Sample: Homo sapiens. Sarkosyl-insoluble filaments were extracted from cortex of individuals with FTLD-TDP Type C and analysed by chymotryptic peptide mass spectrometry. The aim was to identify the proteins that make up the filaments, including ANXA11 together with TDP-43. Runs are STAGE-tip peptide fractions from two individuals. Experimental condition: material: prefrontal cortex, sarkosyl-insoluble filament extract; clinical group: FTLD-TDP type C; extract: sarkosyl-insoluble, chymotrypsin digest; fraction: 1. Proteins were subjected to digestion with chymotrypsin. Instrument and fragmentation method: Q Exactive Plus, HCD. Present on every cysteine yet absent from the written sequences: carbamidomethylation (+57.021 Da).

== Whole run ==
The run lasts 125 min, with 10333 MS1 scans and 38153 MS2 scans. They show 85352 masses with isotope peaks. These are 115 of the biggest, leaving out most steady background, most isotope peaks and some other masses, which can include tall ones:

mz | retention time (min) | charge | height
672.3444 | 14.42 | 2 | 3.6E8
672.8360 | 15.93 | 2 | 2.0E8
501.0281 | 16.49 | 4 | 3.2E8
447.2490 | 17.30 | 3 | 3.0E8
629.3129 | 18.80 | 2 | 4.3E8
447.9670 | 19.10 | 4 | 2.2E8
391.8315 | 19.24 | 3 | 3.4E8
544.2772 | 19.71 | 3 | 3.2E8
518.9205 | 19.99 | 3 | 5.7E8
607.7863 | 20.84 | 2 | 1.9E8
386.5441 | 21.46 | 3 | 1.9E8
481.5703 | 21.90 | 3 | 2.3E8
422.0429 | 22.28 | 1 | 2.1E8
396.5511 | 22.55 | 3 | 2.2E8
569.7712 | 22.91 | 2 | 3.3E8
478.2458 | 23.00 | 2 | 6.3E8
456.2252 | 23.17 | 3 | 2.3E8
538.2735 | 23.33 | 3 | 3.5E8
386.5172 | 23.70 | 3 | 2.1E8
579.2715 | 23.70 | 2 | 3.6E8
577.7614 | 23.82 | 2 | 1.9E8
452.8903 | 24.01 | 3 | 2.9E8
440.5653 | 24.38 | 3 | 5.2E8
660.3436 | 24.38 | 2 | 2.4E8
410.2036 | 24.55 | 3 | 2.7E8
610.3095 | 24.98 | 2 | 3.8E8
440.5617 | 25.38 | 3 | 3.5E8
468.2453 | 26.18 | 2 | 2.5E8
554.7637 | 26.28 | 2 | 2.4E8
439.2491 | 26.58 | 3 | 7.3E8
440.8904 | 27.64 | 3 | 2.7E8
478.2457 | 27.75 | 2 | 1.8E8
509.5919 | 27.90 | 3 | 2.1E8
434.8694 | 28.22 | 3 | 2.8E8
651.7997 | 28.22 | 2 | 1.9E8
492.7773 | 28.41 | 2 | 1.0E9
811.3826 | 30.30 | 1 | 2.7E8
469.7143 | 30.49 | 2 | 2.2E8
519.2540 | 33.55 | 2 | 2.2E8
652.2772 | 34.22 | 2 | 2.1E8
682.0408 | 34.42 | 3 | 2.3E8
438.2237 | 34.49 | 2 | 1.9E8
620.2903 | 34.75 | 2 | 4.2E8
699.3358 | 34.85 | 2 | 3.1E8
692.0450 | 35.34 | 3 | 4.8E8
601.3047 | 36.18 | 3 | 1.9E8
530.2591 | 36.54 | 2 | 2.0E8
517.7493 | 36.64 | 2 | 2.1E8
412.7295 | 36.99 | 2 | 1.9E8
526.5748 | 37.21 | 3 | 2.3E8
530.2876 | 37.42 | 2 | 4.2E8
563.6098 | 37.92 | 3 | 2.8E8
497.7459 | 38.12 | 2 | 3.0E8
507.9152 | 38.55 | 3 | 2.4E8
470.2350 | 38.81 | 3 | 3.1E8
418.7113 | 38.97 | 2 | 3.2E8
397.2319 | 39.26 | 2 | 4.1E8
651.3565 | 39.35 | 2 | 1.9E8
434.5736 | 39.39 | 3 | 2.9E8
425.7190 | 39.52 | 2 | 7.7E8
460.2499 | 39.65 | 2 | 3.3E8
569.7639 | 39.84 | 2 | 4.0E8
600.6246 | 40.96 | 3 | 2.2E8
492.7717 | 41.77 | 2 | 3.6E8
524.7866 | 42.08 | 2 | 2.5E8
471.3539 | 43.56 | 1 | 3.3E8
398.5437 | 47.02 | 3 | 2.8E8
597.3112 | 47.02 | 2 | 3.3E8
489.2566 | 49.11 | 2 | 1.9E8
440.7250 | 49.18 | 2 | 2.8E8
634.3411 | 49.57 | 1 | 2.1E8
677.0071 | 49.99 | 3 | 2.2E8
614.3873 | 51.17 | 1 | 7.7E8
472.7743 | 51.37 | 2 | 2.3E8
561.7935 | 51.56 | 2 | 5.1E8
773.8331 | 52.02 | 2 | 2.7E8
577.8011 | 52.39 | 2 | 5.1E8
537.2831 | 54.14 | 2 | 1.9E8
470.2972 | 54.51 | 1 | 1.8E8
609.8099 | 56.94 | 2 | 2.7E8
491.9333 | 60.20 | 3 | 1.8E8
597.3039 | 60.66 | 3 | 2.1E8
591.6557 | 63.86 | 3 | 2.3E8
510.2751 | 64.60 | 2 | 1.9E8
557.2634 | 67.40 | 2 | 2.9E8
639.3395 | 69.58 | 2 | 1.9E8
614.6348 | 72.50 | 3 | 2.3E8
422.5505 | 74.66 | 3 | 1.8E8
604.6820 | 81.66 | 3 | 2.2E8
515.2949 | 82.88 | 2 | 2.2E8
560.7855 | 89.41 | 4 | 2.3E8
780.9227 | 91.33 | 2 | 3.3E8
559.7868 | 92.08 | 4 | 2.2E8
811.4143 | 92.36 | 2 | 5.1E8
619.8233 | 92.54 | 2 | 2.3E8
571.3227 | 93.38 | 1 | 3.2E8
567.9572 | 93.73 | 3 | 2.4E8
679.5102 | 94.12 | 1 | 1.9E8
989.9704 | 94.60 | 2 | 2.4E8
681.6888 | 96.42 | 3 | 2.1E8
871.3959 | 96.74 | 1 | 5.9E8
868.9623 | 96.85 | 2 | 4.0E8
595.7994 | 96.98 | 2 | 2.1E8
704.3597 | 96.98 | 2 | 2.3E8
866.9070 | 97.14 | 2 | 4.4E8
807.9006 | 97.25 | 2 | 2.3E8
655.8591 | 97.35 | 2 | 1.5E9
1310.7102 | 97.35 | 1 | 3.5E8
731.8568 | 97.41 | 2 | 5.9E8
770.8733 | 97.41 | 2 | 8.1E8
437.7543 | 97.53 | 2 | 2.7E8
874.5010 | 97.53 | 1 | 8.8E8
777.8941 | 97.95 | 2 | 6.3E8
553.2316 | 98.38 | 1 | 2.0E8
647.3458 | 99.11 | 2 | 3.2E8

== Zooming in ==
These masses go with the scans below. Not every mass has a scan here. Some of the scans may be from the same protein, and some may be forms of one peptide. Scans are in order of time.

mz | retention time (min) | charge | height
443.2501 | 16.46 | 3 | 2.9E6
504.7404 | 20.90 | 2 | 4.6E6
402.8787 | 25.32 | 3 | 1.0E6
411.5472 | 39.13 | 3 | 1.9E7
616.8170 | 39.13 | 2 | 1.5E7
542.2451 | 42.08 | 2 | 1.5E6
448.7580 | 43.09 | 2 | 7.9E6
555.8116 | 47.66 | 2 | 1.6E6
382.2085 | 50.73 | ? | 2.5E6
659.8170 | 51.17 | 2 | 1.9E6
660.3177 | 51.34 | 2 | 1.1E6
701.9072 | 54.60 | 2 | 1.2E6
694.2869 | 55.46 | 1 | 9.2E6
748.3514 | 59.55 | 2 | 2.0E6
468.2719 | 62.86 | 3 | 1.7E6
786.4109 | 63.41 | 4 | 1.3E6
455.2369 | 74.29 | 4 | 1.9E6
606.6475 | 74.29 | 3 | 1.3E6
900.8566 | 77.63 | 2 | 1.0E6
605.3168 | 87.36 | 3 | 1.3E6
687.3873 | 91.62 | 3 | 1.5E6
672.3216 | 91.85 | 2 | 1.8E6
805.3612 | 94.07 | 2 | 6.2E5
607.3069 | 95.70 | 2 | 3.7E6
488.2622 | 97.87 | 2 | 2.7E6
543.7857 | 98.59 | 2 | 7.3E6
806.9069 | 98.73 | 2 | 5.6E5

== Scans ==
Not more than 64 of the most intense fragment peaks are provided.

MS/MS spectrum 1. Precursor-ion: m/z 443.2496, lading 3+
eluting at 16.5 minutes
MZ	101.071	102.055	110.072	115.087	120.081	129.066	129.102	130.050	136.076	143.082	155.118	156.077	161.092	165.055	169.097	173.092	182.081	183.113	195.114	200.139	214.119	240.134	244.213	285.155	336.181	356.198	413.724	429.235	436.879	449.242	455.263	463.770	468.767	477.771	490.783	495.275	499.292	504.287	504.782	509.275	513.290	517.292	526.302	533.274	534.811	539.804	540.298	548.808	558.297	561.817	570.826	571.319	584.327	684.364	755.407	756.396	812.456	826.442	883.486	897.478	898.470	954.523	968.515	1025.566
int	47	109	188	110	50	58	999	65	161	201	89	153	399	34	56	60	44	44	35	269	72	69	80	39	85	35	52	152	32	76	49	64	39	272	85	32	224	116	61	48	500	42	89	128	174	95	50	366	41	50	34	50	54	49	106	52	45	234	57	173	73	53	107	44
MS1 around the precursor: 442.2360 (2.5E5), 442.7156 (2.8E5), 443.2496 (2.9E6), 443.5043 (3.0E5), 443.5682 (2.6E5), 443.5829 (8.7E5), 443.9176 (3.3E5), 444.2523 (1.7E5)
Ions assigned: 161.092 y2 | 200.139 b2 | 455.263 b5 | 812.456 b9 | 883.486 b10 | 954.523 b11 | 477.771 b11²⁺ | 1025.566 b12 | 513.290 b12²⁺ | 548.808 b13²⁺ | 584.327 b14²⁺ | 143.082 y2-H2O | 214.119 y3-H2O | 285.155 y4-H2O | 183.113 b2-NH3 | 169.097 b4-NH3²⁺ | 468.767 b11-H2O²⁺ | 504.287 b12-H2O²⁺ | 504.782 b12-NH3²⁺ | 539.804 b13-H2O²⁺ | 540.298 b13-NH3²⁺
Peptide: KAPGTKGTAAAAAAAA
Confidence in the match: 90%
Runners-up: none close

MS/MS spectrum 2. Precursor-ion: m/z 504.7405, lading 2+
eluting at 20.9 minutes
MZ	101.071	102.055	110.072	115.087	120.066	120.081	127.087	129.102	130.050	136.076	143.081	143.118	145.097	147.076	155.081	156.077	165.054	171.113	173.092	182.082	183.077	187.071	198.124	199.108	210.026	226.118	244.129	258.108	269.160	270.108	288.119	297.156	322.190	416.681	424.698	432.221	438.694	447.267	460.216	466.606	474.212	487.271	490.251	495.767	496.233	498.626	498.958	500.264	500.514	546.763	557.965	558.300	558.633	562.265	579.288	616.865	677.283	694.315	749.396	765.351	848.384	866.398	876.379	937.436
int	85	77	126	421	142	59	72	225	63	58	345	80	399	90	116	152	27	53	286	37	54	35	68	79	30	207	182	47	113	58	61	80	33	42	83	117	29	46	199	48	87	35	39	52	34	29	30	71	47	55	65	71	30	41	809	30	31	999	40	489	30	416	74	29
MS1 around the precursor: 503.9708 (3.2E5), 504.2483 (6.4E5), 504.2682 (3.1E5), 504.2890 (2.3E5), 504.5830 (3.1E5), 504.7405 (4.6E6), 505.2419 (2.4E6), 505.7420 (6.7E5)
Ions assigned: 147.076 y1 | 432.221 y3 | 579.288 y4 | 694.315 y5 | 765.351 y6 | 866.398 y7 | 937.436 y8 | 143.081 b2 | 244.129 b3 | 130.050 y1-NH3 | 258.108 y2-H2O | 562.265 y4-NH3 | 677.283 y5-NH3 | 848.384 y7-H2O | 424.698 y7-H2O²⁺ | 460.216 y8-H2O²⁺ | 226.118 b3-H2O | 297.156 b4-H2O | 115.087 a2 | 145.097 int AT-CO | 155.081 int AT-H2O | 173.092 int AT | 187.071 int AD | 270.108 int TAD-H2O | 288.119 int TAD | 101.071 Imm-Q | 102.055 Imm-E | 120.081 Imm-F
Peptide: AATADFREQ
Confidence in the match: 99%
Runners-up: none close

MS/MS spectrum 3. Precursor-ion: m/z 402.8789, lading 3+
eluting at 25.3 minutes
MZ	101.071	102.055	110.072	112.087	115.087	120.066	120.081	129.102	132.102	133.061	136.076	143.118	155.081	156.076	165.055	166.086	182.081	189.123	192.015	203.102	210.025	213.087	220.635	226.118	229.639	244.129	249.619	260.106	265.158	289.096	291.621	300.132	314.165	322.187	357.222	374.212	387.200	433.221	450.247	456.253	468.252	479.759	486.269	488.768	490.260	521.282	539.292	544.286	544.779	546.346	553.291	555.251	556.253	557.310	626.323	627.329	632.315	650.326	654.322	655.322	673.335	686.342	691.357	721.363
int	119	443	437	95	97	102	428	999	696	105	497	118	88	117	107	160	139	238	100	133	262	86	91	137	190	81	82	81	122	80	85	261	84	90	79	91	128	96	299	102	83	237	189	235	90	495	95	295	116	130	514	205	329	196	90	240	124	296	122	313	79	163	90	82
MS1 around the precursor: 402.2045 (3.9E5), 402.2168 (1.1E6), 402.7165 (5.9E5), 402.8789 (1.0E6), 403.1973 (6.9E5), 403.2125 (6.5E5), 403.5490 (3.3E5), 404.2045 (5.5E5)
Ions assigned: 166.086 y1 | 322.187 y2 | 450.247 y3 | 521.282 y4 | 650.326 y5 | 721.363 y6 | 488.768 y8²⁺ | 553.291 y9²⁺ | 387.200 b3 | 486.269 b4 | 557.310 b5 | 686.342 b6 | 433.221 y3-NH3 | 632.315 y5-H2O | 479.759 y8-H2O²⁺ | 544.286 y9-H2O²⁺ | 544.779 y9-NH3²⁺ | 213.087 b2-H2O | 468.252 b4-H2O | 539.292 b5-H2O | 203.102 a2 | 456.253 int ERVA | 101.071 Imm-Q | 102.055 Imm-E | 112.087 Imm-R-NH3 | 120.081 Imm-F
Peptide: TERVAEAQRF
Confidence in the match: 99%
Runners-up: none close

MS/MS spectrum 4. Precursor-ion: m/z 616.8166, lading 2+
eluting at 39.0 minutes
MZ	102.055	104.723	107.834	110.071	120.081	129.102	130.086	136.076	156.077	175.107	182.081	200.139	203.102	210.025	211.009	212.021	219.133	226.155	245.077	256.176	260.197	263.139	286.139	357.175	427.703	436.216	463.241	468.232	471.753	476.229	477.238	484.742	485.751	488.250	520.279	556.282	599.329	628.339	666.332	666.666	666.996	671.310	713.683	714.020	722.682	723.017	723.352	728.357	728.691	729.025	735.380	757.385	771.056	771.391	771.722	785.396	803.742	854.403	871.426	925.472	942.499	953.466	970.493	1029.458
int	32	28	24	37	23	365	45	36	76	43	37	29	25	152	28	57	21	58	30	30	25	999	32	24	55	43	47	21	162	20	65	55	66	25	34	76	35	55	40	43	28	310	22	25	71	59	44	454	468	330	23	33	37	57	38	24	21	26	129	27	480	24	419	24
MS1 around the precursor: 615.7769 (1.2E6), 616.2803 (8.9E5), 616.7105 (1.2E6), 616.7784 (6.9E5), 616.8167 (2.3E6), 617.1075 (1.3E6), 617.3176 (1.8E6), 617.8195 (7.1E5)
Ions assigned: 263.139 y2 | 256.176 b2 | 628.339 b5 | 757.385 b6 | 871.426 b7 | 436.216 b7²⁺ | 970.493 b8 | 485.751 b8²⁺ | 854.403 b7-NH3 | 427.703 b7-NH3²⁺ | 953.466 b8-NH3 | 477.238 b8-NH3²⁺ | 942.499 a8 | 102.055 Imm-E | 120.081 Imm-F
Peptide: RVKEDENVPF
Confidence in the match: 99%
Runners-up: none close

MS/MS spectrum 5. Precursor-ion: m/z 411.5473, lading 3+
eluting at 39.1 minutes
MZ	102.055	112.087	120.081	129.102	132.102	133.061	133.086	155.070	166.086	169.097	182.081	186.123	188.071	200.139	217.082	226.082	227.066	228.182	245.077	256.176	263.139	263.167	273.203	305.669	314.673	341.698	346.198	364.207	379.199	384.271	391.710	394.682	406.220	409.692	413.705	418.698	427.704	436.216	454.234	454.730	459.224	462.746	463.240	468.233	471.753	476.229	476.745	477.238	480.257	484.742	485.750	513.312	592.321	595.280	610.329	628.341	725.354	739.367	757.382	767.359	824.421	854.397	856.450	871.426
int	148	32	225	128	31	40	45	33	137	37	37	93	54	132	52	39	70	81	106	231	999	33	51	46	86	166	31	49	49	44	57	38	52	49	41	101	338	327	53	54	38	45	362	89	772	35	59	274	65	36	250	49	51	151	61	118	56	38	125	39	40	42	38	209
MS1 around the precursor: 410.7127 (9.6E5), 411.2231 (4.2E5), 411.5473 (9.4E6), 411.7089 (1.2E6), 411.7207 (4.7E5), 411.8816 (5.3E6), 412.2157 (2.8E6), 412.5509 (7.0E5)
The same neutral mass as scan 4, in a different charge state and at about the same time. Shared peaks include that scan's b2, b5, b6, b7, b7²⁺, b8²⁺ and y2.
Ions assigned: 166.086 y1 | 263.139 y2 | 256.176 b2 | 384.271 b3 | 513.312 b4 | 628.341 b5 | 314.673 b5²⁺ | 757.382 b6 | 379.199 b6²⁺ | 871.426 b7 | 436.216 b7²⁺ | 485.750 b8²⁺ | 459.224 y4-NH3 | 120.081 b2-NH3²⁺ | 610.329 b5-H2O | 305.669 b5-H2O²⁺ | 739.367 b6-H2O | 854.397 b7-NH3 | 427.704 b7-NH3²⁺ | 476.745 b8-H2O²⁺ | 477.238 b8-NH3²⁺ | 228.182 a2 | 217.082 int ED-CO | 227.066 int ED-H2O | 245.077 int ED | 102.055 Imm-E | 112.087 Imm-R-NH3
Peptide: RVKEDENVPF
Confidence in the match: 99%
Runners-up: none close

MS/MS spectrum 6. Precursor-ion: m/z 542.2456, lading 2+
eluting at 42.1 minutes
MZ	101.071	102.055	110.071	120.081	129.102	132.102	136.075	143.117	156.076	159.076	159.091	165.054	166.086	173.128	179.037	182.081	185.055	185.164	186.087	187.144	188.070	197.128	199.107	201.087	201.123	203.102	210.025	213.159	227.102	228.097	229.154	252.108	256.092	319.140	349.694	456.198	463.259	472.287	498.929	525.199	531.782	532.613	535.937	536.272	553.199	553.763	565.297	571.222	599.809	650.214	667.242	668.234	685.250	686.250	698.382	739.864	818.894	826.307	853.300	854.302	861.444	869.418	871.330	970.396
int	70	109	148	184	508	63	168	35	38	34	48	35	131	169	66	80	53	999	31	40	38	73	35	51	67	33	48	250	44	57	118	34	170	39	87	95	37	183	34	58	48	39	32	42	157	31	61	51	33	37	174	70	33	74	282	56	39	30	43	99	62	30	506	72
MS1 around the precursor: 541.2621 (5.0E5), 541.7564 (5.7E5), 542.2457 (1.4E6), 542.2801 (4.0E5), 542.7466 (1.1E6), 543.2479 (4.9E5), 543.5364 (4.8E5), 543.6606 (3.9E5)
Ions assigned: 319.140 y2 | 456.198 y3 | 571.222 y4 | 686.250 y5 | 871.330 y7 | 970.396 y8 | 213.159 b2 | 668.234 y5-H2O | 854.302 y7-NH3 | 185.164 a2 | 101.071 Imm-Q | 110.071 Imm-H | 159.091 Imm-W
Peptide: LVGQDDHNW
Confidence in the match: 85%
Runners-up: IVGQDDHNW - 15%
These differ only by I and L, which have the same mass.

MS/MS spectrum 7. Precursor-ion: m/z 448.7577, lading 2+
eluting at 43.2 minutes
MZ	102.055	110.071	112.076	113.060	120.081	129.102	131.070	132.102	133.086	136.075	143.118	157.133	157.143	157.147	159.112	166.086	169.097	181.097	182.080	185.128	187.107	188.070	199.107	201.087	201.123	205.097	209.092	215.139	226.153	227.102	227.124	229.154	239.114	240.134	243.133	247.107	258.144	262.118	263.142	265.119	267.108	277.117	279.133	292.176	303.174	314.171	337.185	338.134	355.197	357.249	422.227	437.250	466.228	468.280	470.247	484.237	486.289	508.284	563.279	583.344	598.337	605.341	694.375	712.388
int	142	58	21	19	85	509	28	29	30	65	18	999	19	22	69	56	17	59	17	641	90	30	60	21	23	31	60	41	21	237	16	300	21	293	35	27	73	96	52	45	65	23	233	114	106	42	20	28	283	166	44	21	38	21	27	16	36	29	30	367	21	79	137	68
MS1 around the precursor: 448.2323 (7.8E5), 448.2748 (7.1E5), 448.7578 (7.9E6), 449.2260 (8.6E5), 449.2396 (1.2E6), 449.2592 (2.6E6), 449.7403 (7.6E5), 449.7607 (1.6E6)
Ions assigned: 132.102 y1 | 229.154 y2 | 357.249 y3 | 486.289 y4 | 583.344 y5 | 292.176 y5²⁺ | 712.388 y6 | 185.128 b2 | 314.171 b3 | 468.280 y4-H2O | 694.375 y6-H2O | 157.133 a2 | 199.107 int EP-CO | 209.092 int EP-H2O | 215.139 int LE-CO | 226.153 int KP | 227.102 int EP | 240.134 int EK-H2O | 243.133 int LE | 258.144 int EK | 337.185 int PEK-H2O | 355.197 int PEK | 484.237 int EPEK | 102.055 Imm-E
Peptide: ALEPEKPL
Confidence in the match: 99%
Runners-up: none close

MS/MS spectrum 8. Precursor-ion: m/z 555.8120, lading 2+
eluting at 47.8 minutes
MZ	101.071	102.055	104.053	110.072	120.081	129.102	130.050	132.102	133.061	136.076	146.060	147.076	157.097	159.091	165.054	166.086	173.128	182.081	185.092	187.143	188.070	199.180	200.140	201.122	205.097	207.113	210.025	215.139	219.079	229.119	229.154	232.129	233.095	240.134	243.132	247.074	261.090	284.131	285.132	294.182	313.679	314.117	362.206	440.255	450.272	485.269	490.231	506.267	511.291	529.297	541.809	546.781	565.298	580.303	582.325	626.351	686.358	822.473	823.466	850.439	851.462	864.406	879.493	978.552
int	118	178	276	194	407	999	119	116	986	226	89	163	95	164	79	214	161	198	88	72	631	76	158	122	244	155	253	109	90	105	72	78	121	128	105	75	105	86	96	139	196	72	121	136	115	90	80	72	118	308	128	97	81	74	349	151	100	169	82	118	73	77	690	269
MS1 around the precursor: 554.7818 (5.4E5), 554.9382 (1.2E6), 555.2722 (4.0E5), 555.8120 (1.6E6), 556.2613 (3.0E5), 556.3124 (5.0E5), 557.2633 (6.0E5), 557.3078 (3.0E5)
Ions assigned: 133.061 y1 | 232.129 y2 | 485.269 y5 | 582.325 y6 | 529.297 b5 | 626.351 b6 | 313.679 b6²⁺ | 362.206 b7²⁺ | 822.473 b8 | 879.493 b9 | 440.255 b9²⁺ | 565.298 y6-NH3 | 511.291 b5-H2O | 294.182 int PPV | 450.272 int PPVGV | 102.055 Imm-E
Peptide: KGETLPPVGVN
Confidence in the match: 99%
Runners-up: none close

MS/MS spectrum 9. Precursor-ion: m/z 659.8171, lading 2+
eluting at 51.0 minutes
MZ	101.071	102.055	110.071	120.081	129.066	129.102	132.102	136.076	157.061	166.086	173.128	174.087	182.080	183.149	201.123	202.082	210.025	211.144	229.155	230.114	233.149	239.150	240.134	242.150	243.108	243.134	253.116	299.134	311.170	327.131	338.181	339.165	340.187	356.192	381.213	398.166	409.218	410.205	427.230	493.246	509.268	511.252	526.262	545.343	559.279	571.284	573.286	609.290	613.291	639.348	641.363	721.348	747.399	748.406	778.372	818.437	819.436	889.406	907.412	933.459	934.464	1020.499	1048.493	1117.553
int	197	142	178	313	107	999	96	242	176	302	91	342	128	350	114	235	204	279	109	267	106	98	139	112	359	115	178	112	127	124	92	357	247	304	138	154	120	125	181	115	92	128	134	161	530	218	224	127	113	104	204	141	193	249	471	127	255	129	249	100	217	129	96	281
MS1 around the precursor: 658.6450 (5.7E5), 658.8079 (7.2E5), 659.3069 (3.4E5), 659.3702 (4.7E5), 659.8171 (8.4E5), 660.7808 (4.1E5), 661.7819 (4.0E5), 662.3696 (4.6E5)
Ions assigned: 166.086 y1 | 253.116 y2 | 381.213 y3 | 509.268 y4 | 721.348 y6 | 778.372 y7 | 907.412 y8 | 1020.499 y9 | 1117.553 y10 | 559.279 y10²⁺ | 202.082 b2 | 299.134 b3 | 889.406 y8-H2O | 174.087 a2 | 340.187 int PLE | 398.166 int GPDQ | 609.290 int PLEGPD | 101.071 Imm-Q | 102.055 Imm-E | 120.081 Imm-F
Peptide: NSPLEGPDQKSF
Confidence in the match: 99%
Runners-up: none close

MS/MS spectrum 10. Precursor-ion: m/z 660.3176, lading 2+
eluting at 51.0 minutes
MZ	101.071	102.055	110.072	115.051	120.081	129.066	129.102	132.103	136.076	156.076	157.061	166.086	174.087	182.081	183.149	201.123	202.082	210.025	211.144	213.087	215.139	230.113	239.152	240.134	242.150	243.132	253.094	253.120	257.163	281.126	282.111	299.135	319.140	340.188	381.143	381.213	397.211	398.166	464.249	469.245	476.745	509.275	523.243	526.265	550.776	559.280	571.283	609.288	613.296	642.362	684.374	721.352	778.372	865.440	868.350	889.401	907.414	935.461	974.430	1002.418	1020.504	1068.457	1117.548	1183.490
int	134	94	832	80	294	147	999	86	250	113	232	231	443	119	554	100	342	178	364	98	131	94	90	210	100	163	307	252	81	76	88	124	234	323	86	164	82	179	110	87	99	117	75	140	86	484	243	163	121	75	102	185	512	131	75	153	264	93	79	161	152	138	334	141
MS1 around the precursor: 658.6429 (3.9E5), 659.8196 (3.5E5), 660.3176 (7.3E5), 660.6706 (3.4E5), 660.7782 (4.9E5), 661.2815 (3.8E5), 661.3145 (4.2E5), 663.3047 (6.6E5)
Ions assigned: 166.086 y1 | 253.120 y2 | 381.213 y3 | 509.275 y4 | 721.352 y6 | 778.372 y7 | 907.414 y8 | 1020.504 y9 | 1117.548 y10 | 559.280 y10²⁺ | 202.082 b2 | 299.135 b3 | 889.401 y8-H2O | 281.126 b3-H2O | 282.111 b3-NH3 | 174.087 a2 | 340.188 int PLE | 397.211 int PLEG | 398.166 int GPDQ | 609.288 int PLEGPD | 101.071 Imm-Q | 102.055 Imm-E | 120.081 Imm-F
Peptide: NSPLEGPDQKSF selected as M+1
Confidence in the match: 99%
Runners-up: none close

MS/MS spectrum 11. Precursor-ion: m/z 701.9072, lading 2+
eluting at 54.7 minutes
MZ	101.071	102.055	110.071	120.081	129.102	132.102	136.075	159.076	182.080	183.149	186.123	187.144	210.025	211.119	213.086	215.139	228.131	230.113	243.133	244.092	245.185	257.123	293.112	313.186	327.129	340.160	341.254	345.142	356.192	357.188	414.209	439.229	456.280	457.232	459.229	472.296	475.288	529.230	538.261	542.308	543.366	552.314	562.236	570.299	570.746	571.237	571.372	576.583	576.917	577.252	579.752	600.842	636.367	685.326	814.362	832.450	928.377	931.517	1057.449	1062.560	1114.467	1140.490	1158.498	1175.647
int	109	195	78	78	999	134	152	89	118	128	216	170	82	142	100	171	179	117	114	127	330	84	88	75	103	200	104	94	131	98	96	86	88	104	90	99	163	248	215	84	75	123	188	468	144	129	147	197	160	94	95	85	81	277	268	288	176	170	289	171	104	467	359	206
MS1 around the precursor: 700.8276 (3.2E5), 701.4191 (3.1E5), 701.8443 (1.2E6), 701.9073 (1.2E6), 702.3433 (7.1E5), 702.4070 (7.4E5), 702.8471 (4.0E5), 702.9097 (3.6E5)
Ions assigned: 132.102 y1 | 475.288 y5 | 832.450 y10 | 931.517 y11 | 1062.560 y12 | 1175.647 y13 | 341.254 b3 | 472.296 b4 | 571.372 b5 | 600.842 b13²⁺ | 636.367 b14²⁺ | 543.366 a5
Peptide: KVIMVGSGGVGKSAL
Confidence in the match: 99%
Runners-up: none close

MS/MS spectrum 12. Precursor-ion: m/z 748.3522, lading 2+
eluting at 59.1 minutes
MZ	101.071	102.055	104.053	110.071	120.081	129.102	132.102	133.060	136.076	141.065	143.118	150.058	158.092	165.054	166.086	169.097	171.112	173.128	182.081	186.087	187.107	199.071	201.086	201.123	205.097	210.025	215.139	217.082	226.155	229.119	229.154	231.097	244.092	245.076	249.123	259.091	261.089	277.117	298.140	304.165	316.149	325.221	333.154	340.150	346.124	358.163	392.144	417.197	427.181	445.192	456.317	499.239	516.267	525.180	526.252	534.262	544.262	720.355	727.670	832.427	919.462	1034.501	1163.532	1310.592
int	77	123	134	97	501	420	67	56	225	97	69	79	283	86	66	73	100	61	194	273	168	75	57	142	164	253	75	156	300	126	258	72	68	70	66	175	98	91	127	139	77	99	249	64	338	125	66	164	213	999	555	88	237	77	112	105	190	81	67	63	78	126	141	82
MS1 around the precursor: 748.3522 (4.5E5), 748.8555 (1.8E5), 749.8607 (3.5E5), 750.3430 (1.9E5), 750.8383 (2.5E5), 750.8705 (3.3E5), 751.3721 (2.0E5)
Ions assigned: 132.102 y1 | 456.317 y4 | 832.427 y8 | 919.462 y9 | 1034.501 y10 | 1163.532 y11 | 1310.592 y12 | 186.087 b2 | 333.154 b3 | 158.092 a2 | 325.221 int PKV | 392.144 int FED | 102.055 Imm-E | 120.081 Imm-F
Peptide: NAFEDSSSSDPKVL
Confidence in the match: 90%
Runners-up: none close

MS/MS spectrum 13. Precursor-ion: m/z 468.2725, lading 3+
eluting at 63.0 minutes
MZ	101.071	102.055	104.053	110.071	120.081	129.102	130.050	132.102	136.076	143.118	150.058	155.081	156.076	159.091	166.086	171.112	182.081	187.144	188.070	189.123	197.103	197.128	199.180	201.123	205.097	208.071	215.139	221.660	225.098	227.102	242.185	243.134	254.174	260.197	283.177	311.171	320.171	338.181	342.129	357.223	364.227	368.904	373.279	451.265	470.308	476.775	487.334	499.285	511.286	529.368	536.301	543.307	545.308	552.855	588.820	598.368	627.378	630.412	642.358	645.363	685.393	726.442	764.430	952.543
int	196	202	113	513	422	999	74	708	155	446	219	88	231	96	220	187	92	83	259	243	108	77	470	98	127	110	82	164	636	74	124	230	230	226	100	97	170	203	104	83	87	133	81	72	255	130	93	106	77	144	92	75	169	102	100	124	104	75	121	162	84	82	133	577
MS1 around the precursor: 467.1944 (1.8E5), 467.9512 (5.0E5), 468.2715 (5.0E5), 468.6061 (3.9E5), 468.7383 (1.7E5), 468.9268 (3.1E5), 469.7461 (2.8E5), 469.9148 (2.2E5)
Ions assigned: 132.102 y1 | 189.123 y2 | 499.285 y6 | 627.378 y7 | 726.442 y8 | 952.543 y10 | 476.775 y10²⁺ | 545.308 y11²⁺ | 588.820 y12²⁺ | 645.363 y13²⁺ | 451.265 b4 | 171.112 y2-H2O | 536.301 y11-H2O²⁺ | 199.180 a2 | 283.177 int KGP | 311.171 int GPGV | 320.171 int LSH-H2O | 338.181 int LSH | 511.286 int PEVKG | 102.055 Imm-E | 110.071 Imm-H
Peptide: LLSHPEVKGPGVGL
Confidence in the match: 99%
Runners-up: none close

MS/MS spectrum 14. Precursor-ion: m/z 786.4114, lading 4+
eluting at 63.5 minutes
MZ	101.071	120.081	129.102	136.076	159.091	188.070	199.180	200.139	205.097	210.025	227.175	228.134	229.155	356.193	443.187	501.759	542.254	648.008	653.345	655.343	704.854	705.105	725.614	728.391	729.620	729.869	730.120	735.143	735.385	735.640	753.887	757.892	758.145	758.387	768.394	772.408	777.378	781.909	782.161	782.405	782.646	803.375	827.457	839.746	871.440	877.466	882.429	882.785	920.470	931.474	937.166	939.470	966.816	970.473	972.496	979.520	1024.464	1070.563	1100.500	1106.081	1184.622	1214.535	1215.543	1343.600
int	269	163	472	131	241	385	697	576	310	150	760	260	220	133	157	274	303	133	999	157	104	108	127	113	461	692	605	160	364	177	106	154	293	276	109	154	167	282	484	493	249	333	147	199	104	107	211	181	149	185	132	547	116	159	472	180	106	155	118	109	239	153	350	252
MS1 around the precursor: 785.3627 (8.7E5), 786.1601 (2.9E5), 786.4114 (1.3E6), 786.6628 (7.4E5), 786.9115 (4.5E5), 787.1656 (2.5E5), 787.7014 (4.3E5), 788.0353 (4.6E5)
Ions assigned: 205.097 y1 | 803.375 y6 | 931.474 y7 | 501.759 y8²⁺ | 979.520 y16²⁺ | 653.345 y16³⁺ | 772.408 y19³⁺ | 839.746 y21³⁺ | 920.470 y23³⁺ | 939.470 y24³⁺ | 704.854 y24⁴⁺ | 972.496 y25³⁺ | 729.620 y25⁴⁺ | 757.892 y26⁴⁺ | 227.175 b2 | 827.457 b8 | 1184.622 b11 | 1070.563 b19²⁺ | 1106.081 b20²⁺ | 937.166 b25³⁺ | 199.180 a2 | 781.909 precursor-NH3⁴⁺ | 101.071 Imm-Q | 159.091 Imm-W | 705.105 y24⁴⁺ isotope | 729.869 y25⁴⁺ isotope | 730.120 y25⁴⁺ 2nd isotope | 758.145 y26⁴⁺ isotope | 782.161 precursor-NH3⁴⁺ isotope | 782.405 precursor-NH3⁴⁺ 2nd isotope
Peptide: LLVGNKSDLEDKRQVSVEEAKNRAEQW selected as M+1
Confidence in the match: 90%
Runners-up: none close

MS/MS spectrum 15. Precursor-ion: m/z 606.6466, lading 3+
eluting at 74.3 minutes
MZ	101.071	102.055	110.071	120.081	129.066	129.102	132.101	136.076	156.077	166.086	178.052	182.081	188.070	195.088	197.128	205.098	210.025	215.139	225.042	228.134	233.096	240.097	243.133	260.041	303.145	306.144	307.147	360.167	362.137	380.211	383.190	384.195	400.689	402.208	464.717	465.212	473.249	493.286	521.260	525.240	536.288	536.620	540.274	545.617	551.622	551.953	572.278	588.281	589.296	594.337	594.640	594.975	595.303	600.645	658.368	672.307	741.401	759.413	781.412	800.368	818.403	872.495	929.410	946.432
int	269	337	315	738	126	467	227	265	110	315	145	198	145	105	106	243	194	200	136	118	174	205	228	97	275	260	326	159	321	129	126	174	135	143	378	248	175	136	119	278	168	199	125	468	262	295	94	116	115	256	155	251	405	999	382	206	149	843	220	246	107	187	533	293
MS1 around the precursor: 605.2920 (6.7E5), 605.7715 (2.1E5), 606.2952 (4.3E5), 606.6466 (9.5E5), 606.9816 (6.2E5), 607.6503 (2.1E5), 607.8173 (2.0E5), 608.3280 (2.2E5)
Ions assigned: 166.086 y1 | 303.145 y2 | 360.167 y3 | 473.249 y4 | 658.368 y6 | 759.413 y7 | 380.211 y7²⁺ | 872.495 y8 | 781.412 y13²⁺ | 946.432 b7 | 741.401 y7-H2O | 240.097 b2-NH3 | 525.240 b4-NH3 | 672.307 b5-NH3 | 800.368 b6-NH3 | 400.689 b6-NH3²⁺ | 929.410 b7-NH3 | 464.717 b7-H2O²⁺ | 465.212 b7-NH3²⁺ | 521.260 b8-H2O²⁺ | 572.278 b9-NH3²⁺ | 101.071 a1 | 600.645 precursor-H2O³⁺ | 195.088 int GH | 197.128 int IT-H2O | 215.139 int IT | 243.133 int EI | 102.055 Imm-E | 110.071 Imm-H | 120.081 Imm-F
Peptide: QQERFQEITGKLGHF
Confidence in the match: 99%
Runners-up: none close

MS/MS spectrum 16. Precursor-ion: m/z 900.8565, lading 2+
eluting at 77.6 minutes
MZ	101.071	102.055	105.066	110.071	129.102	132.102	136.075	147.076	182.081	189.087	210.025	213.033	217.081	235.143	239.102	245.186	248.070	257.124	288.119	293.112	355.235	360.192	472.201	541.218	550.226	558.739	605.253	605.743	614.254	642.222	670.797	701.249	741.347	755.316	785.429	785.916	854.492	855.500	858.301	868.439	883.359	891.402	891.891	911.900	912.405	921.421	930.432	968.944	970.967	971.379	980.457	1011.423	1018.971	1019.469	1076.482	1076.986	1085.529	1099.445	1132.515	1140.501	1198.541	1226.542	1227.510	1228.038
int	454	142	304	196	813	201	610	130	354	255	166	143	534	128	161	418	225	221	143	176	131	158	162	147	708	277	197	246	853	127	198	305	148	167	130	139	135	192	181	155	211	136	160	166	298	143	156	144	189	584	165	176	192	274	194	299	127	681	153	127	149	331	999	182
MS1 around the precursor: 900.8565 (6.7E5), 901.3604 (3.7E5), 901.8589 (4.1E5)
Ions assigned: none made
Peptide: no peptide assigned

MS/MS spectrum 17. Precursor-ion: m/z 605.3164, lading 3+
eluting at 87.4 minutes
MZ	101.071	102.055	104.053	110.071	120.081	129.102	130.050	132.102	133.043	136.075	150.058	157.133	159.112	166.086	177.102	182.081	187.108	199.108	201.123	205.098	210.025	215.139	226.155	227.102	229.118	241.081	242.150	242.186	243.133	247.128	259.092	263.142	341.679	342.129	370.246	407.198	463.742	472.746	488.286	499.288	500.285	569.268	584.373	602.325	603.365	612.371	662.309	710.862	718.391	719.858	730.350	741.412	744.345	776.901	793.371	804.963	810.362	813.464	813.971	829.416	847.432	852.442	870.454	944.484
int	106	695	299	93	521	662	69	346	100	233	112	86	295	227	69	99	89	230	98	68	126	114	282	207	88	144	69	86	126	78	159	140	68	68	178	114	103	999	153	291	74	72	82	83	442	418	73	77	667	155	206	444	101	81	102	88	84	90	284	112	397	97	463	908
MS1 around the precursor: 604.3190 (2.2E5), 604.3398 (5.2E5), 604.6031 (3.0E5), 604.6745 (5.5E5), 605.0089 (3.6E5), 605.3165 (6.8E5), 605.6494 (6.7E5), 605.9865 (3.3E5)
Ions assigned: 132.102 y1 | 263.142 y2 | 603.365 y5 | 718.391 y6 | 847.432 y7 | 944.484 y8 | 472.746 y8²⁺ | 370.246 b4 | 499.288 b5 | 612.371 b6 | 741.412 b7 | 870.454 b8 | 719.858 b13²⁺ | 829.416 y7-H2O | 463.742 y8-H2O²⁺ | 852.442 b8-H2O | 710.862 b13-H2O²⁺ | 584.373 a6 | 199.108 int EP-CO | 201.123 int VE-CO | 215.139 int EL-CO | 227.102 int EP | 229.118 int VE | 241.081 int EE-H2O | 242.150 int AAV | 243.133 int EL | 259.092 int EE | 342.129 int PED | 569.268 int PEDAR | 102.055 Imm-E | 104.053 Imm-M
Peptide: KAAVELEEPEDARIML
Confidence in the match: 99%
Runners-up: none close

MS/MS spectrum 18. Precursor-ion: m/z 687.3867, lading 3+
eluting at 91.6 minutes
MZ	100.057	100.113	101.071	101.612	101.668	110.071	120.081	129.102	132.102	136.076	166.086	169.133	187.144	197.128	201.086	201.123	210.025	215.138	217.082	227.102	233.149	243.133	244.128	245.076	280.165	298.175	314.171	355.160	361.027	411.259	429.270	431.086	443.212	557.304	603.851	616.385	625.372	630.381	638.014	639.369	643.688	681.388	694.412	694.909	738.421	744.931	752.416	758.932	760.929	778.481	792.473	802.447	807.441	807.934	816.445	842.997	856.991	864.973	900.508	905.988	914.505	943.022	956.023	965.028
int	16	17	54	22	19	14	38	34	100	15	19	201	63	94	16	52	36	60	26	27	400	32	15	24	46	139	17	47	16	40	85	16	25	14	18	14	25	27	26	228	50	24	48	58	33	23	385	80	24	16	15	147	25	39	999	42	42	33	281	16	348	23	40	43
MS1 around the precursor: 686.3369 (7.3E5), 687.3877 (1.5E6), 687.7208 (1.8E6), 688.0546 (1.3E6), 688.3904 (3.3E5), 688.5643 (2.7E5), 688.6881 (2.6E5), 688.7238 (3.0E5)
Ions assigned: 132.102 y1 | 233.149 y2 | 429.270 y4 | 245.076 b2 | 603.851 b11²⁺ | 639.369 b12²⁺ | 752.416 b14²⁺ | 816.445 b15²⁺ | 864.973 b16²⁺ | 914.505 b17²⁺ | 965.028 b18²⁺ | 215.138 y2-H2O | 411.259 y4-H2O | 807.441 b15-H2O²⁺ | 807.934 b15-NH3²⁺ | 905.988 b17-NH3²⁺ | 956.023 b18-H2O²⁺ | 217.082 a2 | 681.388 precursor-H2O³⁺ | 169.133 int PV-CO | 197.128 int PV | 201.123 int VT | 227.102 int EP | 280.165 int PVT-H2O | 298.175 int PVT | 355.160 int PEQ | 101.071 Imm-Q
Peptide: DEPVRIAVRGLAPEQPVTL
Confidence in the match: 90%
Runners-up: none close

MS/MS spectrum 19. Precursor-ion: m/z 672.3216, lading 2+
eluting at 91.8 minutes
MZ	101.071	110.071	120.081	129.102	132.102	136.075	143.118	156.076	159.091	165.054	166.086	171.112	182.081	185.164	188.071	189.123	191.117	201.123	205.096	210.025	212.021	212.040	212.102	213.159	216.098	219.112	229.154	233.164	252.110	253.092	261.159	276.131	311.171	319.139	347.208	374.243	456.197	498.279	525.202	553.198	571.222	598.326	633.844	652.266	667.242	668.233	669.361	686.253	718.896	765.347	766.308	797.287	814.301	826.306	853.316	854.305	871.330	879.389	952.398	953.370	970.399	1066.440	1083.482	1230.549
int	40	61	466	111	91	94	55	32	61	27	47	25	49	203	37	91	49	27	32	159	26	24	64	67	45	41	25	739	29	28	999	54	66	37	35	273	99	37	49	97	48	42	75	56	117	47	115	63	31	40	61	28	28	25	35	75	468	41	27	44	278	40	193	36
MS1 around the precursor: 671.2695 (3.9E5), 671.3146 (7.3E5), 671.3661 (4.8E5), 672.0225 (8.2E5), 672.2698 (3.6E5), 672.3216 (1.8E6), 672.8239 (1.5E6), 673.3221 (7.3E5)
Against scan 6, this peptide measures about 260.15 Da heavier. The peaks in common include scan 6's y2, y3, y4, y5, y7 and y8.
Ions assigned: 205.096 y1 | 319.139 y2 | 456.197 y3 | 571.222 y4 | 686.253 y5 | 814.301 y6 | 871.330 y7 | 970.399 y8 | 1083.482 y9 | 1230.549 y10 | 261.159 b2 | 374.243 b3 | 797.287 y6-NH3 | 853.316 y7-H2O | 854.305 y7-NH3 | 953.370 y8-NH3 | 233.164 a2 | 185.164 int LV-CO | 213.159 int LV | 252.110 int HN | 253.092 int DH | 101.071 Imm-Q | 110.071 Imm-H | 120.081 Imm-F | 159.091 Imm-W
Peptide: LFLVGQDDHNW
Confidence in the match: 99%
Runners-up: none close

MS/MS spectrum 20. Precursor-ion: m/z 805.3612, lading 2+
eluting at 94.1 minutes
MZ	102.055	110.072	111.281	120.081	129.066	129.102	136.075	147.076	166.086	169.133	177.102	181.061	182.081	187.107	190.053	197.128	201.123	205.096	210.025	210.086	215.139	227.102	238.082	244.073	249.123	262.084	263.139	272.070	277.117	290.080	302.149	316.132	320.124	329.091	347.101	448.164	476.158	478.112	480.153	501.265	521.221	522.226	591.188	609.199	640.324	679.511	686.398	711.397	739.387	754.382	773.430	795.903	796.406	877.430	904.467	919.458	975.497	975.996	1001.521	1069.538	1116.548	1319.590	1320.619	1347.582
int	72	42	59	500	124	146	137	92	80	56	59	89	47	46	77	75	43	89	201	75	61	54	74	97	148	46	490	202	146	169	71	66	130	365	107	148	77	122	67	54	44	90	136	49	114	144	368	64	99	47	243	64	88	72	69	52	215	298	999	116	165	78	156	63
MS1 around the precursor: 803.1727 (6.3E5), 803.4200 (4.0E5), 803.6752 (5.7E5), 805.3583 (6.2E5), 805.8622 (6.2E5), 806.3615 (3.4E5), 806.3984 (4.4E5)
Ions assigned: 166.086 y1 | 263.139 y2 | 686.398 y6 | 773.430 y7 | 904.467 y8 | 1001.521 y9 | 501.265 y9²⁺ | 1116.548 y10 | 290.080 b2 | 347.101 b3 | 609.199 b5 | 1347.582 b12 | 272.070 b2-H2O | 329.091 b3-H2O | 476.158 b4-H2O | 591.188 b5-H2O | 102.055 a1 | 262.084 a2 | 1319.590 a12 | 169.133 int VP-CO | 177.102 int GF-CO | 197.128 int VP | 205.096 int GF | 316.132 int PMS | 320.124 int GFD | 480.153 int CGFD | 640.324 int PMSPAR | 120.081 Imm-F
Peptide: ECGFDPMSPARVPF
Confidence in the match: 99%
Runners-up: none close

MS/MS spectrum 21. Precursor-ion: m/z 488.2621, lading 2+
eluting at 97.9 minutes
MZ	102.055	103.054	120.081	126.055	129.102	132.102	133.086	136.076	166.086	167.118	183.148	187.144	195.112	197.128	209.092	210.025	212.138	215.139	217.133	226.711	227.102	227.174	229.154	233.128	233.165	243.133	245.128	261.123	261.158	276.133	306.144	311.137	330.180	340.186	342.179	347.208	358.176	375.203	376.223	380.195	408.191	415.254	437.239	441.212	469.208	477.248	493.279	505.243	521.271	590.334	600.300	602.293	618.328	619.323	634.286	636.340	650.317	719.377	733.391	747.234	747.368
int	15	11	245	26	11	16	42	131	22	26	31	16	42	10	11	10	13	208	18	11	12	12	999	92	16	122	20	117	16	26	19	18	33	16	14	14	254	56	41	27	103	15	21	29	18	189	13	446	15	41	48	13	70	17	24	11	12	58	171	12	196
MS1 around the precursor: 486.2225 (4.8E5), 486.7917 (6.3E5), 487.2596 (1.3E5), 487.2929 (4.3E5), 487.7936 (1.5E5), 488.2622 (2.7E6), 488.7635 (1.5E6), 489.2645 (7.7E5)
Ions assigned: 132.102 y1 | 229.154 y2 | 376.223 y3 | 636.340 y5 | 733.391 y6 | 243.133 b2 | 340.186 b3 | 437.239 b4 | 600.300 b5 | 747.368 b6 | 521.271 y4-H2O | 215.139 a2 | 719.377 a6 | 167.118 int PP-CO | 195.112 int PP | 209.092 int EP-H2O | 217.133 int FP-CO | 227.102 int EP | 233.128 int PY-CO | 245.128 int FP | 261.123 int PY | 311.137 int YF | 358.176 int PPY | 408.191 int PYF | 505.243 int PPYF | 602.293 int PPYFP | 102.055 Imm-E | 120.081 Imm-F | 136.076 Imm-Y
Peptide: IEPPYFPL
Confidence in the match: 99%
Runners-up: none close

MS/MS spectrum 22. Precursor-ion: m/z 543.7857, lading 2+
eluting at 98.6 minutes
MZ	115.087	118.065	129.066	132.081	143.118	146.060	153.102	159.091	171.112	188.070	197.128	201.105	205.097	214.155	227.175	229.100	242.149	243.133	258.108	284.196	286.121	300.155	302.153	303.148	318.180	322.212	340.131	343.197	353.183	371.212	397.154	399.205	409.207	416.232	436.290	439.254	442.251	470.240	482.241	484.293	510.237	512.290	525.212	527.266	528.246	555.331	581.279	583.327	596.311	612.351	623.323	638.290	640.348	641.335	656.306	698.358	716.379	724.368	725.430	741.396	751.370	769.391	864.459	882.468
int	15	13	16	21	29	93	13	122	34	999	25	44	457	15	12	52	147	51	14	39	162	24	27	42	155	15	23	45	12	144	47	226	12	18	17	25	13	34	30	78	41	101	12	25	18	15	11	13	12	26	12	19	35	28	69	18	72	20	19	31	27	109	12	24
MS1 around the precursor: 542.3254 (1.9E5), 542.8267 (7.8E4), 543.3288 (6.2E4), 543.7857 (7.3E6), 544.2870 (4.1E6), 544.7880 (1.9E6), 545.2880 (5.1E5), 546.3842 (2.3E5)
Ions assigned: 205.097 y1 | 318.180 y2 | 716.379 y6 | 129.066 b2 | 242.149 b3 | 656.306 b7 | 769.391 b8 | 882.468 b9 | 353.183 b4-H2O | 581.279 b6-H2O | 638.290 b7-H2O | 864.459 b9-H2O | 214.155 a3 | 741.396 a8 | 284.196 int GLL | 286.121 int PMG | 300.155 int GLE | 302.153 int MGL | 399.205 int PMGL | 512.290 int PMGLL | 159.091 Imm-W
Peptide: AGLEPMGLLW
Confidence in the match: 95%
Runners-up: none close

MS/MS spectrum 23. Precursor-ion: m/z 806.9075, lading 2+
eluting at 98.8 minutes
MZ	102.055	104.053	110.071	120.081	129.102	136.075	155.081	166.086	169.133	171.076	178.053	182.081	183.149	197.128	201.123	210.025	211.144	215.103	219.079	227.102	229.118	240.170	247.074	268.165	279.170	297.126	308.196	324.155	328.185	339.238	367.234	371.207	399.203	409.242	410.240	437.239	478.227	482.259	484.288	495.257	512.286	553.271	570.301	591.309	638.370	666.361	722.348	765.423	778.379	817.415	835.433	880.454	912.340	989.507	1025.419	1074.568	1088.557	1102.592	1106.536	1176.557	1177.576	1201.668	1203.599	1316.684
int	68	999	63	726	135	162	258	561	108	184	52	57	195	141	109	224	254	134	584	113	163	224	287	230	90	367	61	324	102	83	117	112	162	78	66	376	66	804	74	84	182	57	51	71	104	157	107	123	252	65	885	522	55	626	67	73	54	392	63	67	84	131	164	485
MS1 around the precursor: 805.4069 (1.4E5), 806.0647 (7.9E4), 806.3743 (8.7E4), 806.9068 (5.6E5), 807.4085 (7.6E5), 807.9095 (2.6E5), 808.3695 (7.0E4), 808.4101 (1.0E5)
Ions assigned: 166.086 y1 | 297.126 y2 | 778.379 y7 | 211.144 b2 | 308.196 b3 | 437.239 b4 | 591.309 b6 | 835.433 b8 | 989.507 b10 | 1102.592 b11 | 1201.668 b12 | 1316.684 b13 | 183.149 a2 | 409.242 a4 | 155.081 int PG | 215.103 int VD | 219.079 int DM-CO | 227.102 int PE | 247.074 int DM | 268.165 int PGI | 324.155 int PPE | 328.185 int IVD | 367.234 int PGIV | 399.203 int PGPF | 478.227 int PPEPG | 482.259 int PGIVD | 512.286 int PFPGI | 102.055 Imm-E | 104.053 Imm-M | 120.081 Imm-F
Peptide: LPPEPGPFPGIVDMF
Confidence in the match: 99%
Runners-up: none close

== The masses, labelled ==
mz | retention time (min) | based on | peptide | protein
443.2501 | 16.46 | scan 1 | KAPGTKGTAAAAAAAA | -
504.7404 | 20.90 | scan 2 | AATADFREQ | RALA
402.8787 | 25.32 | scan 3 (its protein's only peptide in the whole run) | TERVAEAQRF | DDX47 (rests on one peptide)
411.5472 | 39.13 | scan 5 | RVKEDENVPF | RALA
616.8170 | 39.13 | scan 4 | RVKEDENVPF | RALA
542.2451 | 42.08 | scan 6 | LVGQDDHNW | ACOT1 (or a close relative)
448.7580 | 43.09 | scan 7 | ALEPEKPL | ACOT1 (or a close relative)
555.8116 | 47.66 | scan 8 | KGETLPPVGVN | ACOT1 (or a close relative)
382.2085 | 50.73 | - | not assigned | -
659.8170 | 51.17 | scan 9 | NSPLEGPDQKSF | ACOT1 (or a close relative)
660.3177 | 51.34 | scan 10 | NSPLEGPDQKSF selected as M+1 | ACOT1 (or a close relative)
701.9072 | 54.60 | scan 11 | KVIMVGSGGVGKSAL | RALA (or a close relative)
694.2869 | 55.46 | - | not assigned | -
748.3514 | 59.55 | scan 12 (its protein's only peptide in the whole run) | NAFEDSSSSDPKVL | TRIM22 (rests on one peptide)
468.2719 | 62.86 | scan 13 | LLSHPEVKGPGVGL | ACOT1 (or a close relative)
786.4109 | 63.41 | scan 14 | LLVGNKSDLEDKRQVSVEEAKNRAEQW selected as M+1 | RALA
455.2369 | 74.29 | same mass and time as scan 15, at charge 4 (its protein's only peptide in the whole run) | QQERFQEITGKLGHF | HBS1L (rests on one peptide)
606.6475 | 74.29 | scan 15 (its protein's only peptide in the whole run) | QQERFQEITGKLGHF | HBS1L (rests on one peptide)
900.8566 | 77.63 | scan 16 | not assigned | -
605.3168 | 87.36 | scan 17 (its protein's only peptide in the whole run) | KAAVELEEPEDARIML | PRPF6 (rests on one peptide)
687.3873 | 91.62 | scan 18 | DEPVRIAVRGLAPEQPVTL | ACOT1 (or a close relative)
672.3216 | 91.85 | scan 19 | LFLVGQDDHNW | ACOT1 (or a close relative)
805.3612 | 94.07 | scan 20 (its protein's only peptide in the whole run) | ECGFDPMSPARVPF | MT-ND3 (rests on one peptide)
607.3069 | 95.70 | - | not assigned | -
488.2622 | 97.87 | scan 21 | IEPPYFPL | ACOT1 (or a close relative)
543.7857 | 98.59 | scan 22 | AGLEPMGLLW | ACOT1 (or a close relative)
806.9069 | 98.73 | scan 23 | LPPEPGPFPGIVDMF | ACOT1 (or a close relative)

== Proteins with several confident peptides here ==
- Scans 2, 4, 5, 11 and 14: 4 peptides of Ras-related protein Ral-A (RALA, P11233). These scans cover residues 16-30, 102-110 and 113-149 of its 206 residues. 1 of the peptides could also come from a close relative.
- Scans 6, 7, 8, 9, 10, 13, 18, 19, 21, 22 and 23: 10 peptides of Acyl-coenzyme A thioesterase 1 (ACOT1, Q86TX2). These scans cover residues 16-34, 73-90, 150-164, 215-228, 268-278, 297-308, 319-329 and 362-369 of its 421 residues. Each could also come from a close relative.